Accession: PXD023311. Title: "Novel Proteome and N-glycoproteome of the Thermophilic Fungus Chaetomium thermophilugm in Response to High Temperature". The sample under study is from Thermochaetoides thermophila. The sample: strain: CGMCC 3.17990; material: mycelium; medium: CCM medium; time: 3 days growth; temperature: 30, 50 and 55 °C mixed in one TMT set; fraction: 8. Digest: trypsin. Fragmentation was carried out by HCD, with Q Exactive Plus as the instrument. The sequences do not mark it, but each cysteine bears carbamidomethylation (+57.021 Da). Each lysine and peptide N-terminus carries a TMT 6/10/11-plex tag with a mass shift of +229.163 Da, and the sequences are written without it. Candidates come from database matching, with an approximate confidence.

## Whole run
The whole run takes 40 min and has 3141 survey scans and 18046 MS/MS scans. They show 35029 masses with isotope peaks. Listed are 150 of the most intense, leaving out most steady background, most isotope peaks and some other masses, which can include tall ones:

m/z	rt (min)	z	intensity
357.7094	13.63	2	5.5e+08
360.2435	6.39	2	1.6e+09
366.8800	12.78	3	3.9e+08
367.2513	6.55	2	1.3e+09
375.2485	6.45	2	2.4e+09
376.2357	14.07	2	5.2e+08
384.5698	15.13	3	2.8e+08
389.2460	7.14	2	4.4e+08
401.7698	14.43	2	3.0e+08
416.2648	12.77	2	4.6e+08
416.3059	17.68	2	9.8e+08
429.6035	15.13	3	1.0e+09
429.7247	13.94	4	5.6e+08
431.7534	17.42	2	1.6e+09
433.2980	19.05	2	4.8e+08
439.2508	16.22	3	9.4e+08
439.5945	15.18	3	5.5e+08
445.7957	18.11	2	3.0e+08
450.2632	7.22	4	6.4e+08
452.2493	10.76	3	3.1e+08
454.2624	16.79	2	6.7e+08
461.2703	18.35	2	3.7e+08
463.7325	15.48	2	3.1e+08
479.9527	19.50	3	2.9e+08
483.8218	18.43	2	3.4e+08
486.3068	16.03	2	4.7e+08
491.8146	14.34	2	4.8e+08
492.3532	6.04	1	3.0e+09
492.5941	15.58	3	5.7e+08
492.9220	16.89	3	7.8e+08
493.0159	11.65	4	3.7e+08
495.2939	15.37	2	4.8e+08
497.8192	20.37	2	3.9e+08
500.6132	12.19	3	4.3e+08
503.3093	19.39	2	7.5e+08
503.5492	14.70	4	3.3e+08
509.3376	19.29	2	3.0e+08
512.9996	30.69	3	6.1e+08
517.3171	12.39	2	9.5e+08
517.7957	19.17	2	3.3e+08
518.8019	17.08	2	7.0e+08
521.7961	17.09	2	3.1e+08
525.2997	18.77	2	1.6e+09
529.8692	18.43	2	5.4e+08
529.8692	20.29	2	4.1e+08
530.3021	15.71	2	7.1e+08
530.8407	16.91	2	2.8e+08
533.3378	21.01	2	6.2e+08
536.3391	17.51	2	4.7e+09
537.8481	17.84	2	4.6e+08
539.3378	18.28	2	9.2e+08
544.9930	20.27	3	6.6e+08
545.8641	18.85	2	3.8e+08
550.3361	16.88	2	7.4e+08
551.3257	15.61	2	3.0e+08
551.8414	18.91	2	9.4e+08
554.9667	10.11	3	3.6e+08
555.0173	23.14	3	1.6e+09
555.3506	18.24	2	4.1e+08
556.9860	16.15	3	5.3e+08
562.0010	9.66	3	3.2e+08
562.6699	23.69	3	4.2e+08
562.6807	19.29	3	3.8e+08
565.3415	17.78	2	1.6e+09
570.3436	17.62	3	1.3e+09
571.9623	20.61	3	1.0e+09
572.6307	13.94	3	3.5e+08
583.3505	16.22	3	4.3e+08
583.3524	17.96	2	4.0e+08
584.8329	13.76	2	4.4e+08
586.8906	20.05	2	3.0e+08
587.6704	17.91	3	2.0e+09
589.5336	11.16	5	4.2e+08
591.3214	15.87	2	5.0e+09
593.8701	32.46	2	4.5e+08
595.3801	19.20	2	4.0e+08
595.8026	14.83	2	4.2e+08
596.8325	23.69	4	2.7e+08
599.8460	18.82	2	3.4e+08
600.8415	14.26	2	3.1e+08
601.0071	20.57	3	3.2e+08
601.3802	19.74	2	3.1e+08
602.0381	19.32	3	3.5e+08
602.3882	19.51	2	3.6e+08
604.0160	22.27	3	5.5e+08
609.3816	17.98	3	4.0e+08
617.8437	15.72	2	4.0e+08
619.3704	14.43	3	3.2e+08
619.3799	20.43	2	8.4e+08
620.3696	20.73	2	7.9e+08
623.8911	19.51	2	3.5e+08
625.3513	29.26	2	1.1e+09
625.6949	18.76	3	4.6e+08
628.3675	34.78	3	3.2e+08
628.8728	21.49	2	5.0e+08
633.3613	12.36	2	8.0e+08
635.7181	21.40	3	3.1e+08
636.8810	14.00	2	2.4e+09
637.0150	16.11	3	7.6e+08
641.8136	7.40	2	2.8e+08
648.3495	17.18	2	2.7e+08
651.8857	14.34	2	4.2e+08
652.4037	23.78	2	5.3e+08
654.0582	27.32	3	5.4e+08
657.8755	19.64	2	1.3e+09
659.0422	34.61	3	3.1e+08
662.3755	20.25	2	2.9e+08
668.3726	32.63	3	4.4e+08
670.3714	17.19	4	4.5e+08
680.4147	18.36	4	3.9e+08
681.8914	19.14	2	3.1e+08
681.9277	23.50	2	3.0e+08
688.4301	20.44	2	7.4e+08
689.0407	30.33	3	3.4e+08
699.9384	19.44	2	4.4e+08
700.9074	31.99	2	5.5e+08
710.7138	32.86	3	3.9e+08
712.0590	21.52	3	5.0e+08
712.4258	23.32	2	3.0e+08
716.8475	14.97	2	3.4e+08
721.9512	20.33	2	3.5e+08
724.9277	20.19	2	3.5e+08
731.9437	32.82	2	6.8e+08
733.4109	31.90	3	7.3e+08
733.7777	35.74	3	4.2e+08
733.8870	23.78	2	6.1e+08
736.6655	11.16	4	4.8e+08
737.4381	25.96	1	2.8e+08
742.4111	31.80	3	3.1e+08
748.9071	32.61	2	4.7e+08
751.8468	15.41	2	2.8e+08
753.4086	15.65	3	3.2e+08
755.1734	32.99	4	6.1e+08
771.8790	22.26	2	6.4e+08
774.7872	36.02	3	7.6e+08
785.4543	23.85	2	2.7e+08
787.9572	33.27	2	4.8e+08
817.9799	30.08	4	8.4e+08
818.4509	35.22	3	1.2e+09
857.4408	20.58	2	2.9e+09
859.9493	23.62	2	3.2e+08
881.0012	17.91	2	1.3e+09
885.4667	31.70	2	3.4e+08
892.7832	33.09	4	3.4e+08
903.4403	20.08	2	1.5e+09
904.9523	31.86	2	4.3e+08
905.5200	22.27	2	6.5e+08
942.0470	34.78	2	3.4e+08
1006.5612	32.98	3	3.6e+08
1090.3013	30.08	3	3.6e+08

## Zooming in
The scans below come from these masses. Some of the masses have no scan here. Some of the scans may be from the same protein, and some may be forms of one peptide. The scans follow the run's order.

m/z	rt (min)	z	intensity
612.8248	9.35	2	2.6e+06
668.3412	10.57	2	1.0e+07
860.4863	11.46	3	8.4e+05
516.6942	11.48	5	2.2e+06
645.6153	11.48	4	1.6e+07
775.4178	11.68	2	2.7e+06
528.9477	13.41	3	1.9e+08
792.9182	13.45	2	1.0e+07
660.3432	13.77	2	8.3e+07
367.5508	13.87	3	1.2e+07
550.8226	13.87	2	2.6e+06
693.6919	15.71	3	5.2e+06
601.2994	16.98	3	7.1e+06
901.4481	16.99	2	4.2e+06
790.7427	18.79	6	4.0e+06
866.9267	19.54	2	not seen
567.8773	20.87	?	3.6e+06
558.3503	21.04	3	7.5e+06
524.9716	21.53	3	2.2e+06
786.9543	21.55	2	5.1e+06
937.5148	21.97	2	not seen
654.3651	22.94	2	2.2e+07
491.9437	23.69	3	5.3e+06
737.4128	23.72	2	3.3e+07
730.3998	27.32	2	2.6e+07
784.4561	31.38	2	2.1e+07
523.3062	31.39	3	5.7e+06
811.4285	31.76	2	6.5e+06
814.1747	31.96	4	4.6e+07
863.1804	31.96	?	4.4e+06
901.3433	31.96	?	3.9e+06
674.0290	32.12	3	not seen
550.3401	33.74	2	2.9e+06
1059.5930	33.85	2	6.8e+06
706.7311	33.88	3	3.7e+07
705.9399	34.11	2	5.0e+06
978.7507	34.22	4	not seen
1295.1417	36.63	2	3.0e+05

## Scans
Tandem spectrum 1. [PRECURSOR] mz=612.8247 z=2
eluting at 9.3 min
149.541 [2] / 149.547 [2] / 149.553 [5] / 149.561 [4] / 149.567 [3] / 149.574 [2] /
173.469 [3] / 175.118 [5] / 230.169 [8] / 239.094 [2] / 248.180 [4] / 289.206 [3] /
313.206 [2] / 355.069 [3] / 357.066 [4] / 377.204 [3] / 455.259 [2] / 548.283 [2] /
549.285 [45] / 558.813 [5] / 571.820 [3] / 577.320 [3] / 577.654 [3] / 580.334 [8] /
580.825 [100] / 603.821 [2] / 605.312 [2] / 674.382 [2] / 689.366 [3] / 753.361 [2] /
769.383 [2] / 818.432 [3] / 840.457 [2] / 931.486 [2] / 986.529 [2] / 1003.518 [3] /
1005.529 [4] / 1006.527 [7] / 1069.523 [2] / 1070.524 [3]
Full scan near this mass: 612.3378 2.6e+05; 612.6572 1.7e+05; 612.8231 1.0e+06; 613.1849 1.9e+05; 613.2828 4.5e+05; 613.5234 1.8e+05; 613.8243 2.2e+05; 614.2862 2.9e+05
Fragment annotation: y1 175.118; cleaved tag 230.169; a1 289.206; y4-NH3 455.259; p-CH4SO++ 580.825; p-H2O++ 603.821; y6 674.382; b5-CH4SO 689.366; b5 753.361; b8-CH4SO 986.529
Rank 1: SM[Oxidation]STTPSIR [90%]

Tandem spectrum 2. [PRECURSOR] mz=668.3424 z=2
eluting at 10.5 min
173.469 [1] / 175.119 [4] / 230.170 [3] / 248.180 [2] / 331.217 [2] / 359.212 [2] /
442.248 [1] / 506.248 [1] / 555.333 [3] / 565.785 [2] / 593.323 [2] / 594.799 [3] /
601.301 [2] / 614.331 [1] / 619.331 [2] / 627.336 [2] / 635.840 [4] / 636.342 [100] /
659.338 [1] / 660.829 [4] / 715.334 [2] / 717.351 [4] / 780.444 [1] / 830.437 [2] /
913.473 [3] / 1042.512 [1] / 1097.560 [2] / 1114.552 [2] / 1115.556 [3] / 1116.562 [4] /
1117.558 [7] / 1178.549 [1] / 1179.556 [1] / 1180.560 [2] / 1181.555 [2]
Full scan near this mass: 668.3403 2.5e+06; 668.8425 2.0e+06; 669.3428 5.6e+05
Fragment annotation: y1 175.119; cleaved tag 230.170; a1 331.217; b1 359.212; b2-CH4SO 442.248; b2 506.248; b3-CH4SO 555.333; b3 619.331; p-CH4SO++ 636.342; p-H2O++ 659.338; y6 717.351; b5-CH4SO 780.444; y7 830.437; y8-CH4SO 913.473; b8-CH4SO 1097.560
Rank 1: EM[Oxidation]LPQSTER [90%]

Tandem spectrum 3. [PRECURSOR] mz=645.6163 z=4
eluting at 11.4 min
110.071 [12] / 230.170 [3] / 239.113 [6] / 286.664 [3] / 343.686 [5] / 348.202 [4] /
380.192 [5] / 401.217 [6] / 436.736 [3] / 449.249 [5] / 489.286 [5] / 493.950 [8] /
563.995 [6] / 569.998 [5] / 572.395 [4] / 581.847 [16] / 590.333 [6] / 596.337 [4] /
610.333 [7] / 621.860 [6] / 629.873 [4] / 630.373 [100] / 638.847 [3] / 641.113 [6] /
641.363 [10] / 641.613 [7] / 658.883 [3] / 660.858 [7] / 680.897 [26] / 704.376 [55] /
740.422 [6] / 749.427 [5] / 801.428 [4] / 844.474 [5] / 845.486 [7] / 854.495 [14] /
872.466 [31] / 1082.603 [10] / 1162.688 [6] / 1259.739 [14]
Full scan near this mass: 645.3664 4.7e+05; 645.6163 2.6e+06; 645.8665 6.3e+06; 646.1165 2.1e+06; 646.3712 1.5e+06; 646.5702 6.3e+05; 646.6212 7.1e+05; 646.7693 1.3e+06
Fragment annotation: H immonium 110.071; cleaved tag 230.170; internal HT 239.113; internal PLH 348.202; internal NPAP 380.192; internal PLHT 449.249; b3 489.286; y14+++ 569.998; y9++ 581.847; b4 590.333; b10++ 610.333; y10-NH3++ 621.860; y10++ 630.373; p-H2O++++ 641.113; p-NH3++++ 641.363; p-NH3++++ M+1 641.613; b11++ 660.858; y11++ 680.897; b5 704.376; y12-H2O++ 740.422; y12++ 749.427; b6 801.428; a7 844.474; y14-H2O++ 845.486; y14++ 854.495; b7 872.466; b9 1082.603; y9 1162.688; y10 1259.739
Rank 1: TSATNPAPLHTPPGPNAPRPK [90%]

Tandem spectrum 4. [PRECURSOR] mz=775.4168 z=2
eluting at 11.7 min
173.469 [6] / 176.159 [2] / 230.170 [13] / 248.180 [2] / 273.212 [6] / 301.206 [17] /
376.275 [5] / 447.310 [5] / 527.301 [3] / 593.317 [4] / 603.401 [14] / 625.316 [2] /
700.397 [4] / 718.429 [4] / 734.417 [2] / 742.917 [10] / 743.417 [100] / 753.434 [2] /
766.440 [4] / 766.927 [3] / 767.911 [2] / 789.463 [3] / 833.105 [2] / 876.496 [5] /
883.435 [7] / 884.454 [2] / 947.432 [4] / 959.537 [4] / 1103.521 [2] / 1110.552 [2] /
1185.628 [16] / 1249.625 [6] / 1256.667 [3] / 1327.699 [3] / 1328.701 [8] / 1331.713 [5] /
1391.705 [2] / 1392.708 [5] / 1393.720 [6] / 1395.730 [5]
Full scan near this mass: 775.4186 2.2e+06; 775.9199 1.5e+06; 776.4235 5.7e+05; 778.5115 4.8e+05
Fragment annotation: cleaved tag 230.170; a1 273.212; b1 301.206; y1 376.275; y2 447.310; b3 527.301; y10-CH4SO++ 593.317; y4 603.401; y10++ 625.316; y5 718.429; p-CH4SO++ 743.417; y6 789.463; y7 876.496; b7-CH4SO 883.435; b7 947.432; y8-CH4SO 959.537; b9 1103.521; y10-CH4SO 1185.628; y10 1249.625
Rank 1: APEM[Oxidation]SADGVAK [99%]

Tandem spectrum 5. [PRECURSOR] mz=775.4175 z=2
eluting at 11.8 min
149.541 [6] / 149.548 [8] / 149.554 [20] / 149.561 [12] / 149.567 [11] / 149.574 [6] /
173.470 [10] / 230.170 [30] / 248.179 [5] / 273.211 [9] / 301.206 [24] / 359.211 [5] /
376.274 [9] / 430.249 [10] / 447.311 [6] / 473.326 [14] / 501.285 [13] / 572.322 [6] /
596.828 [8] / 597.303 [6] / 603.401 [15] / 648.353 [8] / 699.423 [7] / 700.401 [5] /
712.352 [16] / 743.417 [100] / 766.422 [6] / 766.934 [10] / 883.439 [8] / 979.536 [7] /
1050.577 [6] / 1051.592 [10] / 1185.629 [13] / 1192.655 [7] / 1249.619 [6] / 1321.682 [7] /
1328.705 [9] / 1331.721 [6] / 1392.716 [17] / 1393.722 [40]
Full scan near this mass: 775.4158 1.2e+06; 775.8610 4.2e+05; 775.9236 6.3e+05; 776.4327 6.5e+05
The same precursor as scan 4 and at about the same time. Shared peaks include that scan's b1, y1, y2, y4 and y10.
Fragment annotation: cleaved tag 230.170; a1 273.211; b1 301.206; y1 376.274; y2 447.311; y4 603.401; p-CH4SO++ 743.417; y10-CH4SO 1185.629; y10 1249.619
Rank 1: APEM[Oxidation]SADGVAK [90%]

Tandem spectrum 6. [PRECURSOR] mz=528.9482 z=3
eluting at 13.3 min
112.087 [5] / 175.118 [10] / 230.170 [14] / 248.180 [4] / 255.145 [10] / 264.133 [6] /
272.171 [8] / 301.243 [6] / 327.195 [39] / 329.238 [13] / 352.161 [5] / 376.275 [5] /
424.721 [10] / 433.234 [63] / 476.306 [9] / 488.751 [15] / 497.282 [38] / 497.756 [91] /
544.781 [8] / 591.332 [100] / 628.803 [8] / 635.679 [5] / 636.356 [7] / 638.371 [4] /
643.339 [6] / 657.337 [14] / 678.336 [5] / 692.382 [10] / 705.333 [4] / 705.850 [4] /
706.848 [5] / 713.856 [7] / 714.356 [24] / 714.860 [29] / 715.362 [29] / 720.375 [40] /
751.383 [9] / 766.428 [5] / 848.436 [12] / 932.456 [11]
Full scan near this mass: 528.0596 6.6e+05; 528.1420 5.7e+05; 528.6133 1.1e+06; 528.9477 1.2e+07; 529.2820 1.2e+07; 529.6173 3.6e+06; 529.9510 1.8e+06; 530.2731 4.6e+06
Fragment annotation: R-NH3 immonium 112.087; y1 175.118; cleaved tag 230.170; y2-NH3 255.145; y2 272.171; a1 301.243; y5++ 327.195; b1 329.238; y7-NH3++ 424.721; y7++ 433.234; b2 476.306; y8-H2O++ 488.751; y4 497.282; y8++ 497.756; b7++ 544.781; b3 591.332; y10++ 628.803; y5-NH3 636.356; b9++ 657.337; a4 692.382; b4 720.375; y6-NH3 751.383; y7-NH3 848.436; b6 932.456
Rank 1: VFDEPDRPQPR [99%]

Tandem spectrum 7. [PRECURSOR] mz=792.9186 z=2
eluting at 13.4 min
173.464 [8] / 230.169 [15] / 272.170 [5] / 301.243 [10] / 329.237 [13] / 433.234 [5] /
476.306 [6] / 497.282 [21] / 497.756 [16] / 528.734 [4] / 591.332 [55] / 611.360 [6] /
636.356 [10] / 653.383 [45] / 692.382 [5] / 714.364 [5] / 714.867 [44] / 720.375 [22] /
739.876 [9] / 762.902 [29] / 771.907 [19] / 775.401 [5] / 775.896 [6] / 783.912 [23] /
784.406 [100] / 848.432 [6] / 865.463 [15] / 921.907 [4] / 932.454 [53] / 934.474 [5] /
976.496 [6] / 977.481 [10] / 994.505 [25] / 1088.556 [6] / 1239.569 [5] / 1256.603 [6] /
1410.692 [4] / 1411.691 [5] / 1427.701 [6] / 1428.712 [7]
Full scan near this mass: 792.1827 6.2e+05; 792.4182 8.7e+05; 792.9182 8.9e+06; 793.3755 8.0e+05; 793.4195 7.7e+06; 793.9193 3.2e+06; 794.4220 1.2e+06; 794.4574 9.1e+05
The same neutral mass as scan 6, at another charge and at about the same time. Recurring here: scan 6's b2, b3, b4, b6, y2, y4, y7++ and y8++.
Fragment annotation: cleaved tag 230.169; y2 272.170; a1 301.243; b1 329.237; y7++ 433.234; b2 476.306; y4 497.282; y8++ 497.756; b3 591.332; y5-NH3 636.356; y5 653.383; a4 692.382; b4 720.375; p-H2O++ 783.912; p-NH3++ 784.406; y7-NH3 848.432; y7 865.463; b6 932.454; y8-H2O 976.496; y8-NH3 977.481; y8 994.505; b7 1088.556; y10-NH3 1239.569; y10 1256.603
Rank 1: VFDEPDRPQPR [99%]

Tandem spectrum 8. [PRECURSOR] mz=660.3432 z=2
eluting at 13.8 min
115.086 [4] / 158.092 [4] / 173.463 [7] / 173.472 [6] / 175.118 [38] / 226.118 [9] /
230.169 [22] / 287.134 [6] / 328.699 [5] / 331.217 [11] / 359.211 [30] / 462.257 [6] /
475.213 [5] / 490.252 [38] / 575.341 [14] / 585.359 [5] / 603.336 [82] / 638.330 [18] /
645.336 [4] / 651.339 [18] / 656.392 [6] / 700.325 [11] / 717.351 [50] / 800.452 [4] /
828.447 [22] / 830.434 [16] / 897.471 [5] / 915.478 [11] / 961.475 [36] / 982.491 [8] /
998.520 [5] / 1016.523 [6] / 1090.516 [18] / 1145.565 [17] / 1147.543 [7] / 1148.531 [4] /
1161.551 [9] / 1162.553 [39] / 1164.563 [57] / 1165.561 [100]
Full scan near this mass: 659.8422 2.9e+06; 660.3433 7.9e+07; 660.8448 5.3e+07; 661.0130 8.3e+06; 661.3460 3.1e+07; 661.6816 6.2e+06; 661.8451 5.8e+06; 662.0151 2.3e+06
Relative to scan 2, this peptide measures about 16.00 Da lighter. Shared peaks include that scan's b1, y1, y6 and y7. Shifted by that mass: that scan's b2 to 490.252, b3 to 603.336.
Fragment annotation: y1-NH3 158.092; y1 175.118; internal PQ 226.118; cleaved tag 230.169; y2-NH3 287.134; a1 331.217; b1 359.211; a2 462.257; y4-NH3 475.213; b2 490.252; a3 575.341; b3 603.336; p-H2O++ 651.339; y6-NH3 700.325; y6 717.351; a5 800.452; b5 828.447; y7 830.434; b6-H2O 897.471; b6 915.478; y8 961.475; b7-H2O 998.520; b7 1016.523; b8 1145.565
Rank 1: EMLPQSTER [99%]

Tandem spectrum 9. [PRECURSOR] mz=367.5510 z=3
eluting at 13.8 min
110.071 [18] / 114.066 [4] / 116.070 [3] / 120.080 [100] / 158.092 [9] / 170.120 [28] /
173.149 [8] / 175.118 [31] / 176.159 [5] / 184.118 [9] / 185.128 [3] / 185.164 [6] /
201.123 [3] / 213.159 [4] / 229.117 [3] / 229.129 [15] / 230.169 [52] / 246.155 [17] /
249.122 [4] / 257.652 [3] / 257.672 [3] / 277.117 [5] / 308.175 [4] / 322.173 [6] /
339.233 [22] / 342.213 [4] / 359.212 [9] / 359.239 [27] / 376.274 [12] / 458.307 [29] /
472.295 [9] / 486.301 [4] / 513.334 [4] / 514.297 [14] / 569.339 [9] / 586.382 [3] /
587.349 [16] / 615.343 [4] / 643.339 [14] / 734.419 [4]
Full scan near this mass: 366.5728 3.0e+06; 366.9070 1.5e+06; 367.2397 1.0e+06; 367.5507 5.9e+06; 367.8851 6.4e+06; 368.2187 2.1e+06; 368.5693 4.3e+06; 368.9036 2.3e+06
Fragment annotation: H immonium 110.071; F immonium 120.080; y1-NH3 158.092; y1 175.118; b1++ 184.118; internal IA 185.128; internal VI-CO 185.164; internal EV-CO 201.123; internal VI 213.159; internal EV 229.117; y2-NH3 229.129; cleaved tag 230.169; y2 246.155; internal FE-CO 249.122; b2++ 257.652; internal FE 277.117; b3++ 322.173; a1 339.233; y3-NH3 342.213; y3 359.239; y4 458.307; a2 486.301; b2 514.297; y5-H2O 569.339; y5 587.349; a3 615.343; b3 643.339; y6 734.419
Rank 1: HFEVIAR [99%]

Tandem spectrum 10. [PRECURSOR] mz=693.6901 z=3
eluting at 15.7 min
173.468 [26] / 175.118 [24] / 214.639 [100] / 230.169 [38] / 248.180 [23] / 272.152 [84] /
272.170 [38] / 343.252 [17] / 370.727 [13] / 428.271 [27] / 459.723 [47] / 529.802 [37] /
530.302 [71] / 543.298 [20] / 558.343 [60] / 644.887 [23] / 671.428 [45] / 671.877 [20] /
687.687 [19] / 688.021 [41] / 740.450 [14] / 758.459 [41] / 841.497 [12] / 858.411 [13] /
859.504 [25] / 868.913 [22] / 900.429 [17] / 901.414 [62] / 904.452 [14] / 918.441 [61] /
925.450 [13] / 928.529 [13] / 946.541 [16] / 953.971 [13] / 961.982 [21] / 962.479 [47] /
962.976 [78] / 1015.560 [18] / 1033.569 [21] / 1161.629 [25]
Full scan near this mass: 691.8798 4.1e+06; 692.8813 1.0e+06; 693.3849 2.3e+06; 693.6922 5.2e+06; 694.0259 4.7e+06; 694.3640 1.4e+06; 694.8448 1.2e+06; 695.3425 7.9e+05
Fragment annotation: y1 175.118; y3++ 214.639; cleaved tag 230.169; y4++ 272.152; y2 272.170; b1 343.252; y3 428.271; y7++ 459.723; y4 543.298; b3 558.343; b4 671.428; p-H2O+++ 687.687; p-NH3+++ 688.021; b5-H2O 740.450; b5 758.459; b6-H2O 841.497; b6 859.504; y15++ 868.913; y7-H2O 900.429; y7-NH3 901.414; b14++ 904.452; y7 918.441; b7-H2O 928.529; b7 946.541; b8-H2O 1015.560; b8 1033.569; b9 1161.629
Rank 1: LSQLSTSSQPYDDRPR [99%]

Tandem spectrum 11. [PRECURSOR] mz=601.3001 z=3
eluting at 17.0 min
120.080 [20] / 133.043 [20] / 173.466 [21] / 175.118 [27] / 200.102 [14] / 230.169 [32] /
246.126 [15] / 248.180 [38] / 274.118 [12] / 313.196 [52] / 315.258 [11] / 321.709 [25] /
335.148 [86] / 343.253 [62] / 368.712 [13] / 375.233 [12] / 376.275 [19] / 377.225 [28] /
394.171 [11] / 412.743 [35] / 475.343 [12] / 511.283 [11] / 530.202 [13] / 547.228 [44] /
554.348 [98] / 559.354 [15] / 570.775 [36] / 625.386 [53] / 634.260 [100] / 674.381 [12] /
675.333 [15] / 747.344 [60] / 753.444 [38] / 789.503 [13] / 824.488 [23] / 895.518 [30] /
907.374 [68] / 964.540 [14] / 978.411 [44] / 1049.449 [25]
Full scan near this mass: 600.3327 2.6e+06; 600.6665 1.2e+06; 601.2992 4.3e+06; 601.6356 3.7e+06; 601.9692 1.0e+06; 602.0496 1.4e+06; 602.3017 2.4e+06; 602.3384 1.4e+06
Fragment annotation: C(cam) immonium 133.043; y1 175.118; internal AQ 200.102; cleaved tag 230.169; y4++ 274.118; a1 315.258; y2 335.148; b1 343.253; y4-NH3 530.202; y4 547.228; b3 554.348; b4 625.386; y5 634.260; y6 747.344; b5 753.444; b6 824.488; b7 895.518; y7 907.374; y8 978.411; y9 1049.449
Rank 1: IPNAQAACISPDCR [99%]

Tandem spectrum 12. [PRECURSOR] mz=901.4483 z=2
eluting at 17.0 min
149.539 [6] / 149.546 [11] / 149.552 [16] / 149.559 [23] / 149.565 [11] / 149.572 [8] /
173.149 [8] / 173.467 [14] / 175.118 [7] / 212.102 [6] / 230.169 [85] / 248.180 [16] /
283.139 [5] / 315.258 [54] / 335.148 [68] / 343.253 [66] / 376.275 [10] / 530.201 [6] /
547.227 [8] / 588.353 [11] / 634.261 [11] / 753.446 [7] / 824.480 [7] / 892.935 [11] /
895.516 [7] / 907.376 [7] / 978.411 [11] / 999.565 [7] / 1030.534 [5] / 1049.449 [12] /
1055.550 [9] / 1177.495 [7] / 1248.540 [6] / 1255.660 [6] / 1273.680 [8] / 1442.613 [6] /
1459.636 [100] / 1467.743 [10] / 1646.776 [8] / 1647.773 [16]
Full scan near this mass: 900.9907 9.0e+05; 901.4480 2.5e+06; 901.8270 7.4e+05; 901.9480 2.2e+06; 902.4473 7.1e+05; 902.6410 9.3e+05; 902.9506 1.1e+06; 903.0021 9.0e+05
The same neutral mass as scan 11, in a different charge state and at about the same time. The peaks in common include that scan's b7, y1, y2, y4, y5, y7, y8 and y9.
Fragment annotation: y1 175.118; internal PN 212.102; cleaved tag 230.169; internal PNA 283.139; a1 315.258; y2 335.148; b1 343.253; y4-NH3 530.201; y4 547.227; y5 634.261; b5 753.446; b6 824.480; p-NH3++ 892.935; b7 895.516; y7 907.376; y8 978.411; y9 1049.449; b8 1055.550; y10 1177.495; y11 1248.540; b10 1255.660; y13-NH3 1442.613; y13 1459.636; b12 1467.743
Rank 1: IPNAQAACISPDCR [99%]

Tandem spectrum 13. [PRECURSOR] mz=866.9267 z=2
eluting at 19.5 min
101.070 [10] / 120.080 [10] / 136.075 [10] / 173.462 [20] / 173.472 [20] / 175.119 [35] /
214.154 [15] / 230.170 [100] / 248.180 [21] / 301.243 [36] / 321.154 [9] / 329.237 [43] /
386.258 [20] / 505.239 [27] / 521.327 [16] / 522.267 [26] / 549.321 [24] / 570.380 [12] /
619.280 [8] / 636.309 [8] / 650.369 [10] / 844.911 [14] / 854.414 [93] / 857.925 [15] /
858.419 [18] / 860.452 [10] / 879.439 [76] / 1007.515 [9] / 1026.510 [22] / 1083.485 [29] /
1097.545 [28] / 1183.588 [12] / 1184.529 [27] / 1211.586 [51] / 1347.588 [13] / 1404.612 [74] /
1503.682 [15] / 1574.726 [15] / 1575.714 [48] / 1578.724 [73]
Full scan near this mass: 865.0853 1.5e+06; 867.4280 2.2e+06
Fragment annotation: F immonium 120.080; Y immonium 136.075; y1 175.119; cleaved tag 230.170; a1 301.243; y2-NH3 321.154; b1 329.237; b2 386.258; y4-NH3 505.239; a3 521.327; y4 522.267; b3 549.321; y5-NH3 619.280; y5 636.309; b4 650.369; y7 854.414; p-H2O++ 857.925; p-NH3++ 858.419; b7 879.439; b8 1026.510; y10 1083.485; b9 1097.545; a10 1183.588; y11 1184.529; b10 1211.586; y12 1347.588; y13 1404.612
Rank 1: VGYTGGDFANPSYR [99%]

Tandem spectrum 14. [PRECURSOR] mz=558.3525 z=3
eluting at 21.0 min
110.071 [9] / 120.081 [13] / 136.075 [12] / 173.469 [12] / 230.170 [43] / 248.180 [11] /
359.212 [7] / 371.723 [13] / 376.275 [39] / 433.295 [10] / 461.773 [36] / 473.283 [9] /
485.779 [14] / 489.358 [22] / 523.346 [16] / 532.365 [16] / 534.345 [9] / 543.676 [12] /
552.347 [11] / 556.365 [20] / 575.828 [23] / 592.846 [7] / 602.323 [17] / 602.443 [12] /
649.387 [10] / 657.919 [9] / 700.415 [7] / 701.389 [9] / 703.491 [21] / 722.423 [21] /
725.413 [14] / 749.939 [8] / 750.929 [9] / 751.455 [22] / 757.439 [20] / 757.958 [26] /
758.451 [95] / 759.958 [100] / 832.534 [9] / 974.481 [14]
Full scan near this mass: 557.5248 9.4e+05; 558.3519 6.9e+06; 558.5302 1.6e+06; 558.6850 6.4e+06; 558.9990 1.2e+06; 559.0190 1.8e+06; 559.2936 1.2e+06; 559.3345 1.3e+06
Fragment annotation: cleaved tag 230.170; b1 359.212; b4++ 371.723; y1 376.275; b6++ 485.779; y2 489.358; p-H2O+++ 552.347; b8++ 592.846; y3 602.443; b9++ 649.387; y9++ 657.919; y4 703.491; b4-NH3 725.413; y5 832.534
Rank 1: EINRVETLIK [90%]

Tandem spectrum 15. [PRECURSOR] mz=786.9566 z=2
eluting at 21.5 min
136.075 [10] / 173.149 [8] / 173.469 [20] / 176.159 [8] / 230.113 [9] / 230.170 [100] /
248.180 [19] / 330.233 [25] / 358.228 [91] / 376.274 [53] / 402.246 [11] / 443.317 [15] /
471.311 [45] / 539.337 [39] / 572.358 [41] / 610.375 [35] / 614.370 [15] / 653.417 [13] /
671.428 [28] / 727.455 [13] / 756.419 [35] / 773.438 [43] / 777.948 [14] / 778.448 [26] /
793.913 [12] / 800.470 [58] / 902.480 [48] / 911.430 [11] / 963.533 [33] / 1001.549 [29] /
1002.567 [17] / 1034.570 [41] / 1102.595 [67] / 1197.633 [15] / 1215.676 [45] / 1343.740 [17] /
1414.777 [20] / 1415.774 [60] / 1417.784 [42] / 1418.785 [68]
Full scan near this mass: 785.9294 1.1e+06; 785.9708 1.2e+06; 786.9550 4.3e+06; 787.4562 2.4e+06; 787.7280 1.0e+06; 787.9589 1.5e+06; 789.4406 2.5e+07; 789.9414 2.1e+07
Fragment annotation: Y immonium 136.075; cleaved tag 230.170; a1 330.233; b1 358.228; y1 376.274; a2 443.317; b2 471.311; y2 539.337; b3 572.358; y3 610.375; b4-H2O 653.417; b4 671.428; y4 773.438; p-H2O++ 777.948; p-NH3++ 778.448; b5 800.470; y5 902.480; b6 963.533; y6 1001.549; b7 1034.570; y7 1102.595; b8 1197.633; y8 1215.676
Rank 1: QITVEYAYK [99%]

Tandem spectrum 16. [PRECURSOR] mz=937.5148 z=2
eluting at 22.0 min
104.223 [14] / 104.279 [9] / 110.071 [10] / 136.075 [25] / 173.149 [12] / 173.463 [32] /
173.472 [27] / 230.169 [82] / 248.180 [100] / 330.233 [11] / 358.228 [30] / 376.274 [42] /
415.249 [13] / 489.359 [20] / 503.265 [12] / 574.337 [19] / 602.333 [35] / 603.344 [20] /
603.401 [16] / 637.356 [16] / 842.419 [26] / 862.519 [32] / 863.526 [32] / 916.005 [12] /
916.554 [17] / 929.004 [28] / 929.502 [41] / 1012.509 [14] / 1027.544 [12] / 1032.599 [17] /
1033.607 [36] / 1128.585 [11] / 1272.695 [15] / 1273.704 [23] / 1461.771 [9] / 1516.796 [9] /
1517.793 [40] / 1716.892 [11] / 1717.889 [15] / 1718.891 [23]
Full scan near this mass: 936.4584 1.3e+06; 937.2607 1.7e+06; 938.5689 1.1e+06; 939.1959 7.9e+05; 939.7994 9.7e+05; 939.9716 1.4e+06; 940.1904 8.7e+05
Fragment annotation: cleaved tag 230.169; a1 330.233; b1 358.228; b2 415.249; b6 842.419; p-NH3++ 929.004; p-NH3++ M+1 929.502; y10 1032.599; y15 1516.796
Rank 1: QGPSQDALTITTSGLR [60%]; alternatively ESGVPPTDPEFIK [20%]
Another sequence also explains some of the peaks.

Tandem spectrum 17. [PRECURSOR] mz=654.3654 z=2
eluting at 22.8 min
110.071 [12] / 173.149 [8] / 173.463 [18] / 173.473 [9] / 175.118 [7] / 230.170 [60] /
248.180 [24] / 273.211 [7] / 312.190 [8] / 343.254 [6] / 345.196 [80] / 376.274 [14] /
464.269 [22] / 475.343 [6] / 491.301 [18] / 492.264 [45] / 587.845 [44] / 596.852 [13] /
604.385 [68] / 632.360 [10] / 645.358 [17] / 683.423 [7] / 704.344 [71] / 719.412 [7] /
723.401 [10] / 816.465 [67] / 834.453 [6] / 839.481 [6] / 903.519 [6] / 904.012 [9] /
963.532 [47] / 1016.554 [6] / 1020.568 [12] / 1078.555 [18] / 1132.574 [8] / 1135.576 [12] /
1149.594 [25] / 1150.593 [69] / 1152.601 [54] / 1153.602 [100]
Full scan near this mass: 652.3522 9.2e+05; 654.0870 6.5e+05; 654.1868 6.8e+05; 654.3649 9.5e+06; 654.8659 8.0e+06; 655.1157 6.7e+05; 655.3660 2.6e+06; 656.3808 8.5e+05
Fragment annotation: cleaved tag 230.170; b1 345.196; a2 464.269; y2 491.301; b2 492.264; b6++ 587.845; y3 604.385; p-H2O++ 645.358; internal PDLK 683.423; b4 704.344; y4 719.412; y5 816.465; y6 963.532
Rank 1: DFPDLKD [99%]

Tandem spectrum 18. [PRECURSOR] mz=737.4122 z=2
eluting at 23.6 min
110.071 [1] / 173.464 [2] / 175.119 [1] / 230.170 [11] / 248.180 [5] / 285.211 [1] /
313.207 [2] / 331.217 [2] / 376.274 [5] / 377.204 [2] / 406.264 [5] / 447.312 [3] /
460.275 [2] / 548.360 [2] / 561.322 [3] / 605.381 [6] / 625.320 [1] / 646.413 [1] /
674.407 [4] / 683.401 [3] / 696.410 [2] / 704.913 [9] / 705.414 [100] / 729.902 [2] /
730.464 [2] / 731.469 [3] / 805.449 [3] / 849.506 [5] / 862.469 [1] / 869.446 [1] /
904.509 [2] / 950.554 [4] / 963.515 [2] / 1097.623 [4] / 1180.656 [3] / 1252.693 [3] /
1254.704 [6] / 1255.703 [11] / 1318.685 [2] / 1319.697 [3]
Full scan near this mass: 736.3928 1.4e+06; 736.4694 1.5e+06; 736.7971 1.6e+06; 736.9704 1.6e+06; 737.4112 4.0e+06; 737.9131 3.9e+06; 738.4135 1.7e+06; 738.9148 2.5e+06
Fragment annotation: cleaved tag 230.170; y1 376.274; b1 377.204; y2 447.312; b2-CH4SO 460.275; y3 548.360; b3-CH4SO 561.322; y4 605.381; b3 625.320; b4-CH4SO 674.407; p-CH4SO++ 705.414; b5-CH4SO 805.449; y6 849.506; b6-CH4SO 862.469; b5 869.446; y7 950.554; b7-CH4SO 963.515; y8 1097.623
Rank 1: M[Oxidation]FTIMGTAK [90%]

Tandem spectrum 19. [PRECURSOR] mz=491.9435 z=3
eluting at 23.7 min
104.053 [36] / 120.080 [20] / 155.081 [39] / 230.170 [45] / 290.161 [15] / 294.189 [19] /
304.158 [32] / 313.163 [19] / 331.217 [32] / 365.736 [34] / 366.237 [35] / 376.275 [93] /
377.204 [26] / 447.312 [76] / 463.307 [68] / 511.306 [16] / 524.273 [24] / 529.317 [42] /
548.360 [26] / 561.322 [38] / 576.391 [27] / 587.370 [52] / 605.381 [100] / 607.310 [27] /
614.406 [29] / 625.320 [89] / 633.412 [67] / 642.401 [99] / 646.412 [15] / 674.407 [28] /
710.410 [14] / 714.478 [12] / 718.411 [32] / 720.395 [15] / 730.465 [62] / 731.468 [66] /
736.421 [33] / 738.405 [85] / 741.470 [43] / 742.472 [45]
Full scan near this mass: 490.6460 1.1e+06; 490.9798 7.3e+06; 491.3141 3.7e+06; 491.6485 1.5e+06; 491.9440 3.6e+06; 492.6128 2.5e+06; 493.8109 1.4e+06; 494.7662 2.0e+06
Same neutral mass as scan 18, at another charge and at about the same time. Shared peaks include scan 18's b1, b3, y1, y2, y3 and y4.
Fragment annotation: M immonium 104.053; F immonium 120.080; cleaved tag 230.170; y4-H2O++ 294.189; y1 376.275; b1 377.204; y2 447.312; b2 524.273; y3 548.360; b3-CH4SO 561.322; y4-H2O 587.370; y4 605.381; b3-H2O 607.310; b3 625.320; b4-CH4SO 674.407; a4 710.410; y5-H2O 718.411; b4-H2O 720.395; y5 736.421; b4 738.405
Rank 1: M[Oxidation]FTIMGTAK [99%]

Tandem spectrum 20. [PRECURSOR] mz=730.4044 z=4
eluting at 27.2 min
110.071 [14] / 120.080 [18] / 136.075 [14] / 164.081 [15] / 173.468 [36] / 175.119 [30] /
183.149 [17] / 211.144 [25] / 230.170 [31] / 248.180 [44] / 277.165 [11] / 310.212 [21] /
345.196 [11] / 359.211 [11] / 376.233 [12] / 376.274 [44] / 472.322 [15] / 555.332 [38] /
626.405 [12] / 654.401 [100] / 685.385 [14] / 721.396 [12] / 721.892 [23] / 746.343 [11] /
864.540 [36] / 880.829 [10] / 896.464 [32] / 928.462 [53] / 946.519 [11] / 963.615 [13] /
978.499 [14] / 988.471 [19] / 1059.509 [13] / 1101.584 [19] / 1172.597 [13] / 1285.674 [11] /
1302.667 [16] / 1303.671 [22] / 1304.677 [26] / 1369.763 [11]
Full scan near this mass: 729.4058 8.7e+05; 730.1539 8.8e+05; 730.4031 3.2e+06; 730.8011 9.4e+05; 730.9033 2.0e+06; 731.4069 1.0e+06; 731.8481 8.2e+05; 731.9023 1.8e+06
Fragment annotation: H immonium 110.071; y1 175.119; cleaved tag 230.170; internal PLV 310.212; b1 345.196; b3 555.332; a4 626.405; b4 654.401; b6 864.540; y15-CH4SO++ 896.464; y15++ 928.462
Rank 1: DPLVPLVVPTVNLDHLEM[Oxidation]IHHQR picked at isotope +1 [90%]

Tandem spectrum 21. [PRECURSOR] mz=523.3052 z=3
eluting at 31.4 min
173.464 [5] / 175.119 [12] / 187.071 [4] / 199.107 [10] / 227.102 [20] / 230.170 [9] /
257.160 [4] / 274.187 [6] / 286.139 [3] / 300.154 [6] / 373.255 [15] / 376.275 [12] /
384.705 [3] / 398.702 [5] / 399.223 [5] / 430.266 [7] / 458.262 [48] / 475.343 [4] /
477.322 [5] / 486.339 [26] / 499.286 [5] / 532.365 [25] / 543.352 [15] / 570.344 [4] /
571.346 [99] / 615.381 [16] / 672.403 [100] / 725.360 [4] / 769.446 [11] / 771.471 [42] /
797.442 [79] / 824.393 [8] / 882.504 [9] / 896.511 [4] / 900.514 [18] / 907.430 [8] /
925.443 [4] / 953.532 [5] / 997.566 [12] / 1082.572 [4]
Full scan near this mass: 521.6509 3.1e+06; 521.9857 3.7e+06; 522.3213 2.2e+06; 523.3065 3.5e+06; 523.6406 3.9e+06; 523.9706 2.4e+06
Fragment annotation: y1 175.119; internal GE 187.071; internal PE-CO 199.107; internal PE 227.102; cleaved tag 230.170; y2-NH3 257.160; y2 274.187; internal EVG 286.139; internal GEL 300.154; y3 373.255; internal VGEL 399.223; a2 430.266; b2 458.262; y4 486.339; y9++ 499.286; a3 543.352; b3 571.346; y5 615.381; y6 672.403; a5 769.446; y7 771.471; b5 797.442; y8-H2O 882.504; b6 896.511; y8 900.514; b7 953.532; y9 997.566; b8 1082.572
Rank 1: PMLPEVGELVVR [99%]

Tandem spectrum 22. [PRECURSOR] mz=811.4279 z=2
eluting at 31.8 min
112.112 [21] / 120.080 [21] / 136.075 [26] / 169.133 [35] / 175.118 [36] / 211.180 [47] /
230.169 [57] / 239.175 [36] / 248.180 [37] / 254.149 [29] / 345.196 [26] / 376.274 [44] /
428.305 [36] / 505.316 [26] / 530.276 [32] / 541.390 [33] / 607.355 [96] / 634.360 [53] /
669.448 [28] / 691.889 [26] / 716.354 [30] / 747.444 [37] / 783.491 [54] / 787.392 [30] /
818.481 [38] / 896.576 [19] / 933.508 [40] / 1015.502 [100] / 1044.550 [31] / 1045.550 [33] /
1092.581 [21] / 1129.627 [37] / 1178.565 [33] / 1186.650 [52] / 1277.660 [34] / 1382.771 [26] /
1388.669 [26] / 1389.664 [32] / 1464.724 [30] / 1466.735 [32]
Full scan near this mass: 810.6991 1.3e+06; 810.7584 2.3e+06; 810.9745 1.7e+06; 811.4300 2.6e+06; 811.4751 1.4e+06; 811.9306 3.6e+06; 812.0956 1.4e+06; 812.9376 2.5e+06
Fragment annotation: Y immonium 136.075; y1 175.118; cleaved tag 230.169; b1 345.196; b3 530.276; y5 607.355; b4 716.354; b5 787.392; b7 1015.502; y9 1092.581; b8 1178.565; y11 1277.660
Rank 1: DGQWALDYIVGR [99%]

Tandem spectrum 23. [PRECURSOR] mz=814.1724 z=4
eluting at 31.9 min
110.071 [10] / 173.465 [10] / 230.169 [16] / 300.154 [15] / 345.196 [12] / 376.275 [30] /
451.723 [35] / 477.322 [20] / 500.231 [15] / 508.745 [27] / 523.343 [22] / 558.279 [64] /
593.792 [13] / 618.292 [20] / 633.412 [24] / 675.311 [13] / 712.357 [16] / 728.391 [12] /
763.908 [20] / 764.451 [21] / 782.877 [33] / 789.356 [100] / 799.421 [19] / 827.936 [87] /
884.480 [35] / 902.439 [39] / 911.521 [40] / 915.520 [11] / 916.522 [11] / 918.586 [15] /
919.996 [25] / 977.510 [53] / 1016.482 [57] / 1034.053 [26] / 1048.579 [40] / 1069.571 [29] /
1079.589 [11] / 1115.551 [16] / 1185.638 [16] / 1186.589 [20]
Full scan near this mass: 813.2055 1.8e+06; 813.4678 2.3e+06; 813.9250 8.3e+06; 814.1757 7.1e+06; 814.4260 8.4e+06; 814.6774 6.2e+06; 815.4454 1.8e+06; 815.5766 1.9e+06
Fragment annotation: H immonium 110.071; cleaved tag 230.169; internal AID 300.154; b1 345.196; y1 376.275; y2 477.322; b4 618.292; y4 633.412; b5 675.311; y11++ 728.391; y12++ 763.908; y5 764.451; b6 789.356; y13++ 799.421; y14++ 827.936; y15++ 884.480; b7 902.439; y6 911.521; y16++ 919.996; y17++ 977.510; b8 1016.482; y18++ 1034.053; y7 1048.579; y19++ 1069.571; b9 1115.551; y8 1185.638; b10 1186.589
Rank 1: N[Deamidated]GTDGNLNVAIDAIGAAAAQHHFMGVTK picked at isotope +1 [90%]

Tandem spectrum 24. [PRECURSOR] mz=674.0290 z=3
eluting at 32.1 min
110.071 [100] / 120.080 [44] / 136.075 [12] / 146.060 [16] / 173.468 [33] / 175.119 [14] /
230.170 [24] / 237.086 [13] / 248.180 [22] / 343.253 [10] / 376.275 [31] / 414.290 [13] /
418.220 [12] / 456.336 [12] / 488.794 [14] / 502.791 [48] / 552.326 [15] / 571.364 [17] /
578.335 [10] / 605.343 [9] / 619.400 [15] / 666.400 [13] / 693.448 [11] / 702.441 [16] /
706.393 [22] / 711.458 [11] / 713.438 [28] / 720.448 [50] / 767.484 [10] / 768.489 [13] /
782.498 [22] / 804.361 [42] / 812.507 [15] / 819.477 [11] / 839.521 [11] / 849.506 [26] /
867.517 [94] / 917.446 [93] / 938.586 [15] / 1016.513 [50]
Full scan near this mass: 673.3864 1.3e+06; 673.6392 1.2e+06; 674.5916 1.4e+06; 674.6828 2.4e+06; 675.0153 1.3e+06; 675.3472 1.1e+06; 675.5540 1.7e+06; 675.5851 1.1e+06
Fragment annotation: H immonium 110.071; F immonium 120.080; Y immonium 136.075; y1 175.119; cleaved tag 230.170; b1 343.253; y3 418.220; b2 456.336; b6++ 502.791; b7++ 552.326; b3 619.400; b4-H2O 702.441; b4 720.448; y7 804.361; a5 839.521; b5-H2O 849.506; b5 867.517; y8 917.446; y9 1016.513
Rank 1: IIYTFHVIEGAEGWR [99%]

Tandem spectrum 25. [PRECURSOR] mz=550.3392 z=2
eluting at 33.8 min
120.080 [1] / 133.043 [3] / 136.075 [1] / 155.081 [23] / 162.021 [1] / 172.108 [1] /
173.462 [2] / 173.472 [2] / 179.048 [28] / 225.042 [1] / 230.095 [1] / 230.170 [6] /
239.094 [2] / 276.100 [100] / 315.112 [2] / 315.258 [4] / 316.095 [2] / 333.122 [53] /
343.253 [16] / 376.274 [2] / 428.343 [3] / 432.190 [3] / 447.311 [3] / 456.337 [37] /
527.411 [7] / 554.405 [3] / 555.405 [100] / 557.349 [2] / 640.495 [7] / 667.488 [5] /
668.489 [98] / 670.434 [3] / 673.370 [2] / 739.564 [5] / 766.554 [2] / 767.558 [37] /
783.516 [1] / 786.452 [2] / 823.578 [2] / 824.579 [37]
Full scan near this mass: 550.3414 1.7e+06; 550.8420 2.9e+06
Fragment annotation: C(cam) immonium 133.043; internal GP 155.081; y1 179.048; cleaved tag 230.170; y2 276.100; y3-H2O 315.112; a1 315.258; y3 333.122; b1 343.253; a2 428.343; y4 432.190; b2 456.337; a3 527.411; b3 555.405; a4 640.495; b4 668.489; a5 739.564; b5 767.558; b6 824.579
Rank 1: LLVIVGPC [99%]

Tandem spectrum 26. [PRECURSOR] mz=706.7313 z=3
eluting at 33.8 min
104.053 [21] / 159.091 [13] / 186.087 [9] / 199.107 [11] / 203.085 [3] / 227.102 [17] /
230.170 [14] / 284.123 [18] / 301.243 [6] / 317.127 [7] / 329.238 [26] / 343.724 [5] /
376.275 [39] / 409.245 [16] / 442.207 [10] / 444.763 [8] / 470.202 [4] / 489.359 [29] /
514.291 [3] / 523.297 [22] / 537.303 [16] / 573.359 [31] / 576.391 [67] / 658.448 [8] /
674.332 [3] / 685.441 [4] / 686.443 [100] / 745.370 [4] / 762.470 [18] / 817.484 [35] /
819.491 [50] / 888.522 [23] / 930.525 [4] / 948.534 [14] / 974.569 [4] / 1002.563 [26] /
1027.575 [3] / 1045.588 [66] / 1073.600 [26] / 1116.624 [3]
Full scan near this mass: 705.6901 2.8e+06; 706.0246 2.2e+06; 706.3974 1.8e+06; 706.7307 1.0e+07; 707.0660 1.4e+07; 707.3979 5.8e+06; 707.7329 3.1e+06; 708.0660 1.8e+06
Fragment annotation: M immonium 104.053; W immonium 159.091; internal AN 186.087; internal PE-CO 199.107; internal MA 203.085; internal PE 227.102; cleaved tag 230.170; internal PEG 284.123; a1 301.243; internal MAN 317.127; b1 329.238; y1 376.275; internal PEGW 470.202; y2 489.359; y7-H2O++ 514.291; y7++ 523.297; b3 573.359; y3 576.391; a4 658.448; internal PFIMAN 674.332; b4 686.443; y4 762.470; b5 817.484; y5 819.491; b6 888.522; y6-H2O 930.525; y6 948.534; a7 974.569; b7 1002.563; y7-H2O 1027.575; y7 1045.588; b8 1073.600; y8 1116.624
Rank 1: VPFIMANAPEGWSLK [99%]

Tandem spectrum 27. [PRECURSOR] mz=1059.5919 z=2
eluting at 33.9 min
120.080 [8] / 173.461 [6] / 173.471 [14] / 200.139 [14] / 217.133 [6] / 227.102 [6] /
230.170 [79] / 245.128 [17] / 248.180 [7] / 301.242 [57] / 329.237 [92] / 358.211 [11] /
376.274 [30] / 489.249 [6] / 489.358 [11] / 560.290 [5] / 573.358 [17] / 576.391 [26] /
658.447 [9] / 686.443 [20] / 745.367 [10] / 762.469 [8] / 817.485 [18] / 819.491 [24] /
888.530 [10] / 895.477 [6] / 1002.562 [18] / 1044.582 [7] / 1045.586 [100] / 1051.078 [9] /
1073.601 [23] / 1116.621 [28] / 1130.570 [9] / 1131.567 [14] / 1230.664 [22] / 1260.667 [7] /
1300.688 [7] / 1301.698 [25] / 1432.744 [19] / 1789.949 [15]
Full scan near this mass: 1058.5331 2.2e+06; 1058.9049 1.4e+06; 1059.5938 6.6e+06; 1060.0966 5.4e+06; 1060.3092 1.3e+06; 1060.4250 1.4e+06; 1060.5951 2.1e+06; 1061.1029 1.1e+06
Same neutral mass as scan 26, in a different charge state and at about the same time. The peaks in common include scan 26's b8, y1, y2, y3, y4, y5, y7 and y8.
Fragment annotation: F immonium 120.080; internal PF-CO 217.133; internal PE 227.102; cleaved tag 230.170; internal PF 245.128; a1 301.242; b1 329.237; internal PFI 358.211; y1 376.274; internal PFIM 489.249; y2 489.358; internal PFIMA 560.290; b3 573.358; y3 576.391; a4 658.447; b4 686.443; y4 762.469; b5 817.485; y5 819.491; y14++ 895.477; b7 1002.562; y7 1045.586; p-NH3++ 1051.078; b8 1073.601; y8 1116.621; y9 1230.664; y10 1301.698; y11 1432.744; y14 1789.949
Rank 1: VPFIMANAPEGWSLK [99%]

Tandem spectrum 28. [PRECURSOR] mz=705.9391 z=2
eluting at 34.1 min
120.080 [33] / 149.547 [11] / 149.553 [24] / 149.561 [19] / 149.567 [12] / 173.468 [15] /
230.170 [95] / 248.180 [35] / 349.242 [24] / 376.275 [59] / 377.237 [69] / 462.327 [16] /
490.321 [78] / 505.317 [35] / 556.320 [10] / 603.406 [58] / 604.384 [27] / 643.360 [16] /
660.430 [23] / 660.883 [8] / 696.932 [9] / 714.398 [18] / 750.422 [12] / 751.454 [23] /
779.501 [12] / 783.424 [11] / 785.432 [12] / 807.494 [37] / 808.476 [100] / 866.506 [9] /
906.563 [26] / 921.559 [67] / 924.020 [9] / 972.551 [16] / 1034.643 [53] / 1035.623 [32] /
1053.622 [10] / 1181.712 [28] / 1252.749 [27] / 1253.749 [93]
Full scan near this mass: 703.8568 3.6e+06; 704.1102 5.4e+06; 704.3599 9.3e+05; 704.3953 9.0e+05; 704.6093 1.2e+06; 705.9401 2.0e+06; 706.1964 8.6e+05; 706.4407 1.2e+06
Fragment annotation: F immonium 120.080; cleaved tag 230.170; a1 349.242; y1 376.275; b1 377.237; a2 462.327; b2 490.321; y2 505.317; b3 603.406; y3 604.384; b4 660.430; p-H2O++ 696.932; y4 751.454; a5 779.501; b5 807.494; y5 808.476; b6 906.563; y6 921.559; y7 1034.643
Rank 1: FLLGFVEK [99%]

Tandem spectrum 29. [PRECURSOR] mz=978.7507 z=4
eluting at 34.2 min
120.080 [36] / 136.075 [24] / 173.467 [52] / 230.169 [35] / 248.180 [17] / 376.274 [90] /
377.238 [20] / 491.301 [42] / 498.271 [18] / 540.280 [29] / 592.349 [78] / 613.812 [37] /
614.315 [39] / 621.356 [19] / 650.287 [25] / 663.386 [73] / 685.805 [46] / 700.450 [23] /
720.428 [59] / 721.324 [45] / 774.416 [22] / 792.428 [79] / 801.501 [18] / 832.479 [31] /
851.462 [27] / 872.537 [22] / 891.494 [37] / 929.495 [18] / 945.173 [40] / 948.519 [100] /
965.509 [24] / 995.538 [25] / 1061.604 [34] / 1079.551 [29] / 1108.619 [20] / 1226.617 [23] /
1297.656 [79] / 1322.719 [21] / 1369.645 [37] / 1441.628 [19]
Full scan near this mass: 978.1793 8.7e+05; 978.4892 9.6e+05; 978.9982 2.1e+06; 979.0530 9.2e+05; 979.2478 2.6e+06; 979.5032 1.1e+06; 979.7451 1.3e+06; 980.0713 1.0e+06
Fragment annotation: F immonium 120.080; Y immonium 136.075; cleaved tag 230.169; y1 376.274; b1 377.238; y2 491.301; y3 592.349; b3 621.356; y4 663.386; b4 720.428; y5-H2O 774.416; y5 792.428; b5 851.462; y6 891.494; y7 948.519; b6 965.509; y8 1061.604; b7 1079.551; b8 1226.617; b9 1297.656; b23++ 1369.645
Rank 1: FPFVMNNFAPPDM[Oxidation]VGHTGVYEAAILGVEATDK [98%]

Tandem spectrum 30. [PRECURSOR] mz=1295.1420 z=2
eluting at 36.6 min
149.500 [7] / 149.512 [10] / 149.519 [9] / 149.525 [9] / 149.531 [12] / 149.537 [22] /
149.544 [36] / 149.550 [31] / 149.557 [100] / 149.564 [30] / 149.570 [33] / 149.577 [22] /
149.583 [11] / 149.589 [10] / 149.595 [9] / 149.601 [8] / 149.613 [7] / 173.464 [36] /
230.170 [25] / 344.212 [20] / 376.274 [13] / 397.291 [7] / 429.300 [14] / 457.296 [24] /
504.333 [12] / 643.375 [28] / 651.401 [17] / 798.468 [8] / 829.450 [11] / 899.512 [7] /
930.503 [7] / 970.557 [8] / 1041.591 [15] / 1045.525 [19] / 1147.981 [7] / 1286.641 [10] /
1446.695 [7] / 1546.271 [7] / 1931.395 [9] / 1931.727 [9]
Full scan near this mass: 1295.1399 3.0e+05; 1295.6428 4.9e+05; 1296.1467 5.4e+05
Fragment annotation: no assignments
Rank 1: not identified

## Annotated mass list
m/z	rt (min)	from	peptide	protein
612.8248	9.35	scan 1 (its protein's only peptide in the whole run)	SM[Oxidation]STTPSIR	PH-response regulator protein palI/RIM9 (G0S129) (rests on one peptide)
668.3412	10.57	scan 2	EM[Oxidation]LPQSTER	K Homology domain-containing protein (G0S5Z9)
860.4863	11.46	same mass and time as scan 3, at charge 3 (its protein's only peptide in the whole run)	TSATNPAPLHTPPGPNAPRPK	Glc8 protein (G0SD23) (rests on one peptide)
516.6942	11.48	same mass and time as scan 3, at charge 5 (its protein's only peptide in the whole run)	TSATNPAPLHTPPGPNAPRPK	Glc8 protein (G0SD23) (rests on one peptide)
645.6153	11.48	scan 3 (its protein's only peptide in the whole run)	TSATNPAPLHTPPGPNAPRPK	Glc8 protein (G0SD23) (rests on one peptide)
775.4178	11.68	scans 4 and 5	APEM[Oxidation]SADGVAK	2,3-bisphosphoglycerate-independent phosphoglycerate mutase (G0S293)
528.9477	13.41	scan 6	VFDEPDRPQPR	Aspartate-semialdehyde dehydrogenase (G0S1T1)
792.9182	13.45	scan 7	VFDEPDRPQPR	Aspartate-semialdehyde dehydrogenase (G0S1T1)
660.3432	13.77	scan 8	EMLPQSTER	K Homology domain-containing protein (G0S5Z9)
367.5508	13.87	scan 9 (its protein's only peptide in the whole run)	HFEVIAR	Magnesium-dependent phosphatase-like protein (G0S7Y7) (rests on one peptide)
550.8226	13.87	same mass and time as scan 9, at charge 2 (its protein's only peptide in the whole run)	HFEVIAR	Magnesium-dependent phosphatase-like protein (G0S7Y7) (rests on one peptide)
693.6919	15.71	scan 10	LSQLSTSSQPYDDRPR	Uncharacterized protein (G0S944)
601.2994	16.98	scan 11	IPNAQAACISPDCR	Uncharacterized protein (G0S944)
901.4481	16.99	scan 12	IPNAQAACISPDCR	Uncharacterized protein (G0S944)
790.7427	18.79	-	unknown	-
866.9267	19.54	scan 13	VGYTGGDFANPSYR	peptide-methionine (S)-S-oxide reductase (G0SI17)
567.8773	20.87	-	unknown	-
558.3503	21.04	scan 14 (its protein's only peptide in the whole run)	EINRVETLIK	Prefoldin subunit 6 (G0S2U6) (rests on one peptide)
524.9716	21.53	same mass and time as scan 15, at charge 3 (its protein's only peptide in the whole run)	QITVEYAYK	RRM domain-containing protein (G0SE06) (rests on one peptide)
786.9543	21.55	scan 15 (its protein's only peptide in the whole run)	QITVEYAYK	RRM domain-containing protein (G0SE06) (rests on one peptide)
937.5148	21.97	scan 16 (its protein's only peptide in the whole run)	QGPSQDALTITTSGLR (uncertain)	SEH1, if the peptide is right (rests on one peptide)
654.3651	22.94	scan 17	DFPDLKD	peptide-methionine (S)-S-oxide reductase (G0SI17)
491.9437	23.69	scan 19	M[Oxidation]FTIMGTAK	K Homology domain-containing protein (G0S5Z9)
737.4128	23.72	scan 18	M[Oxidation]FTIMGTAK	K Homology domain-containing protein (G0S5Z9)
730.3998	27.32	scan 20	DPLVPLVVPTVNLDHLEM[Oxidation]IHHQR picked at isotope +1	Aspartate-semialdehyde dehydrogenase (G0S1T1)
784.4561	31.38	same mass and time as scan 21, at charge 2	PMLPEVGELVVR	Aspartate-semialdehyde dehydrogenase (G0S1T1)
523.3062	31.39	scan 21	PMLPEVGELVVR	Aspartate-semialdehyde dehydrogenase (G0S1T1)
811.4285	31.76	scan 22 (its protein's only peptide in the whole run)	DGQWALDYIVGR	Glycogen debranching enzyme (G0SC60) (rests on one peptide)
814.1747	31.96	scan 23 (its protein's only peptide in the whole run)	N[Deamidated]GTDGNLNVAIDAIGAAAAQHHFMGVTK picked at isotope +1	Phospho-2-dehydro-3-deoxyheptonate aldolase (G0S988) (rests on one peptide)
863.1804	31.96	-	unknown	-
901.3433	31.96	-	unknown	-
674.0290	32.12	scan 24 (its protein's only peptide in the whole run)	IIYTFHVIEGAEGWR	Uncharacterized protein (G0SE38) (rests on one peptide)
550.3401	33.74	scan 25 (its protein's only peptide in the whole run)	LLVIVGPC	Phospho-2-dehydro-3-deoxyheptonate aldolase (G0S988) (rests on one peptide)
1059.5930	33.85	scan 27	VPFIMANAPEGWSLK	2,3-bisphosphoglycerate-independent phosphoglycerate mutase (G0S293)
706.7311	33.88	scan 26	VPFIMANAPEGWSLK	2,3-bisphosphoglycerate-independent phosphoglycerate mutase (G0S293)
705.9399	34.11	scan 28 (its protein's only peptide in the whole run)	FLLGFVEK	Condensin complex subunit 1 (G0SB82) (rests on one peptide)
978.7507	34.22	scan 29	FPFVMNNFAPPDM[Oxidation]VGHTGVYEAAILGVEATDK	2,3-bisphosphoglycerate-independent phosphoglycerate mutase (G0S293)
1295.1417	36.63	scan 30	unknown	-

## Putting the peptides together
- Scans 2, 8, 18 and 19: 2 peptides of K Homology domain-containing protein (CTHT_0025510, G0S5Z9, Chaetomium thermophilum). These scans cover residues 175-183 and 324-332 of its 373 residues.
- Scans 4, 5, 26, 27 and 29: 3 peptides of 2,3-bisphosphoglycerate-independent phosphoglycerate mutase (CTHT_0016420, G0S293, Chaetomium thermophilum). These scans cover residues 375-385, 396-427 and 471-485 of its 519 residues.
- Scans 6, 7, 20 and 21: 3 peptides of Aspartate-semialdehyde dehydrogenase (CTHT_0014710, G0S1T1, Chaetomium thermophilum). These scans cover residues 59-70, 116-138 and 296-306 of its 362 residues.
- Scans 10, 11 and 12: 2 peptides of Uncharacterized protein (CTHT_0044490, G0S944, Chaetomium thermophilum). These scans cover residues 17-32 and 476-489 of its 604 residues.
- Scans 13 and 17: 2 peptides of peptide-methionine (S)-S-oxide reductase (CTHT_0074160, G0SI17, Chaetomium thermophilum). These scans cover residues 44-57 and 176-182 of its 182 residues.
- Scans 23 and 25: 2 peptides of Phospho-2-dehydro-3-deoxyheptonate aldolase (CTHT_0044960, G0S988, Chaetomium thermophilum). These scans cover residues 60-67 and 193-220 of its 377 residues.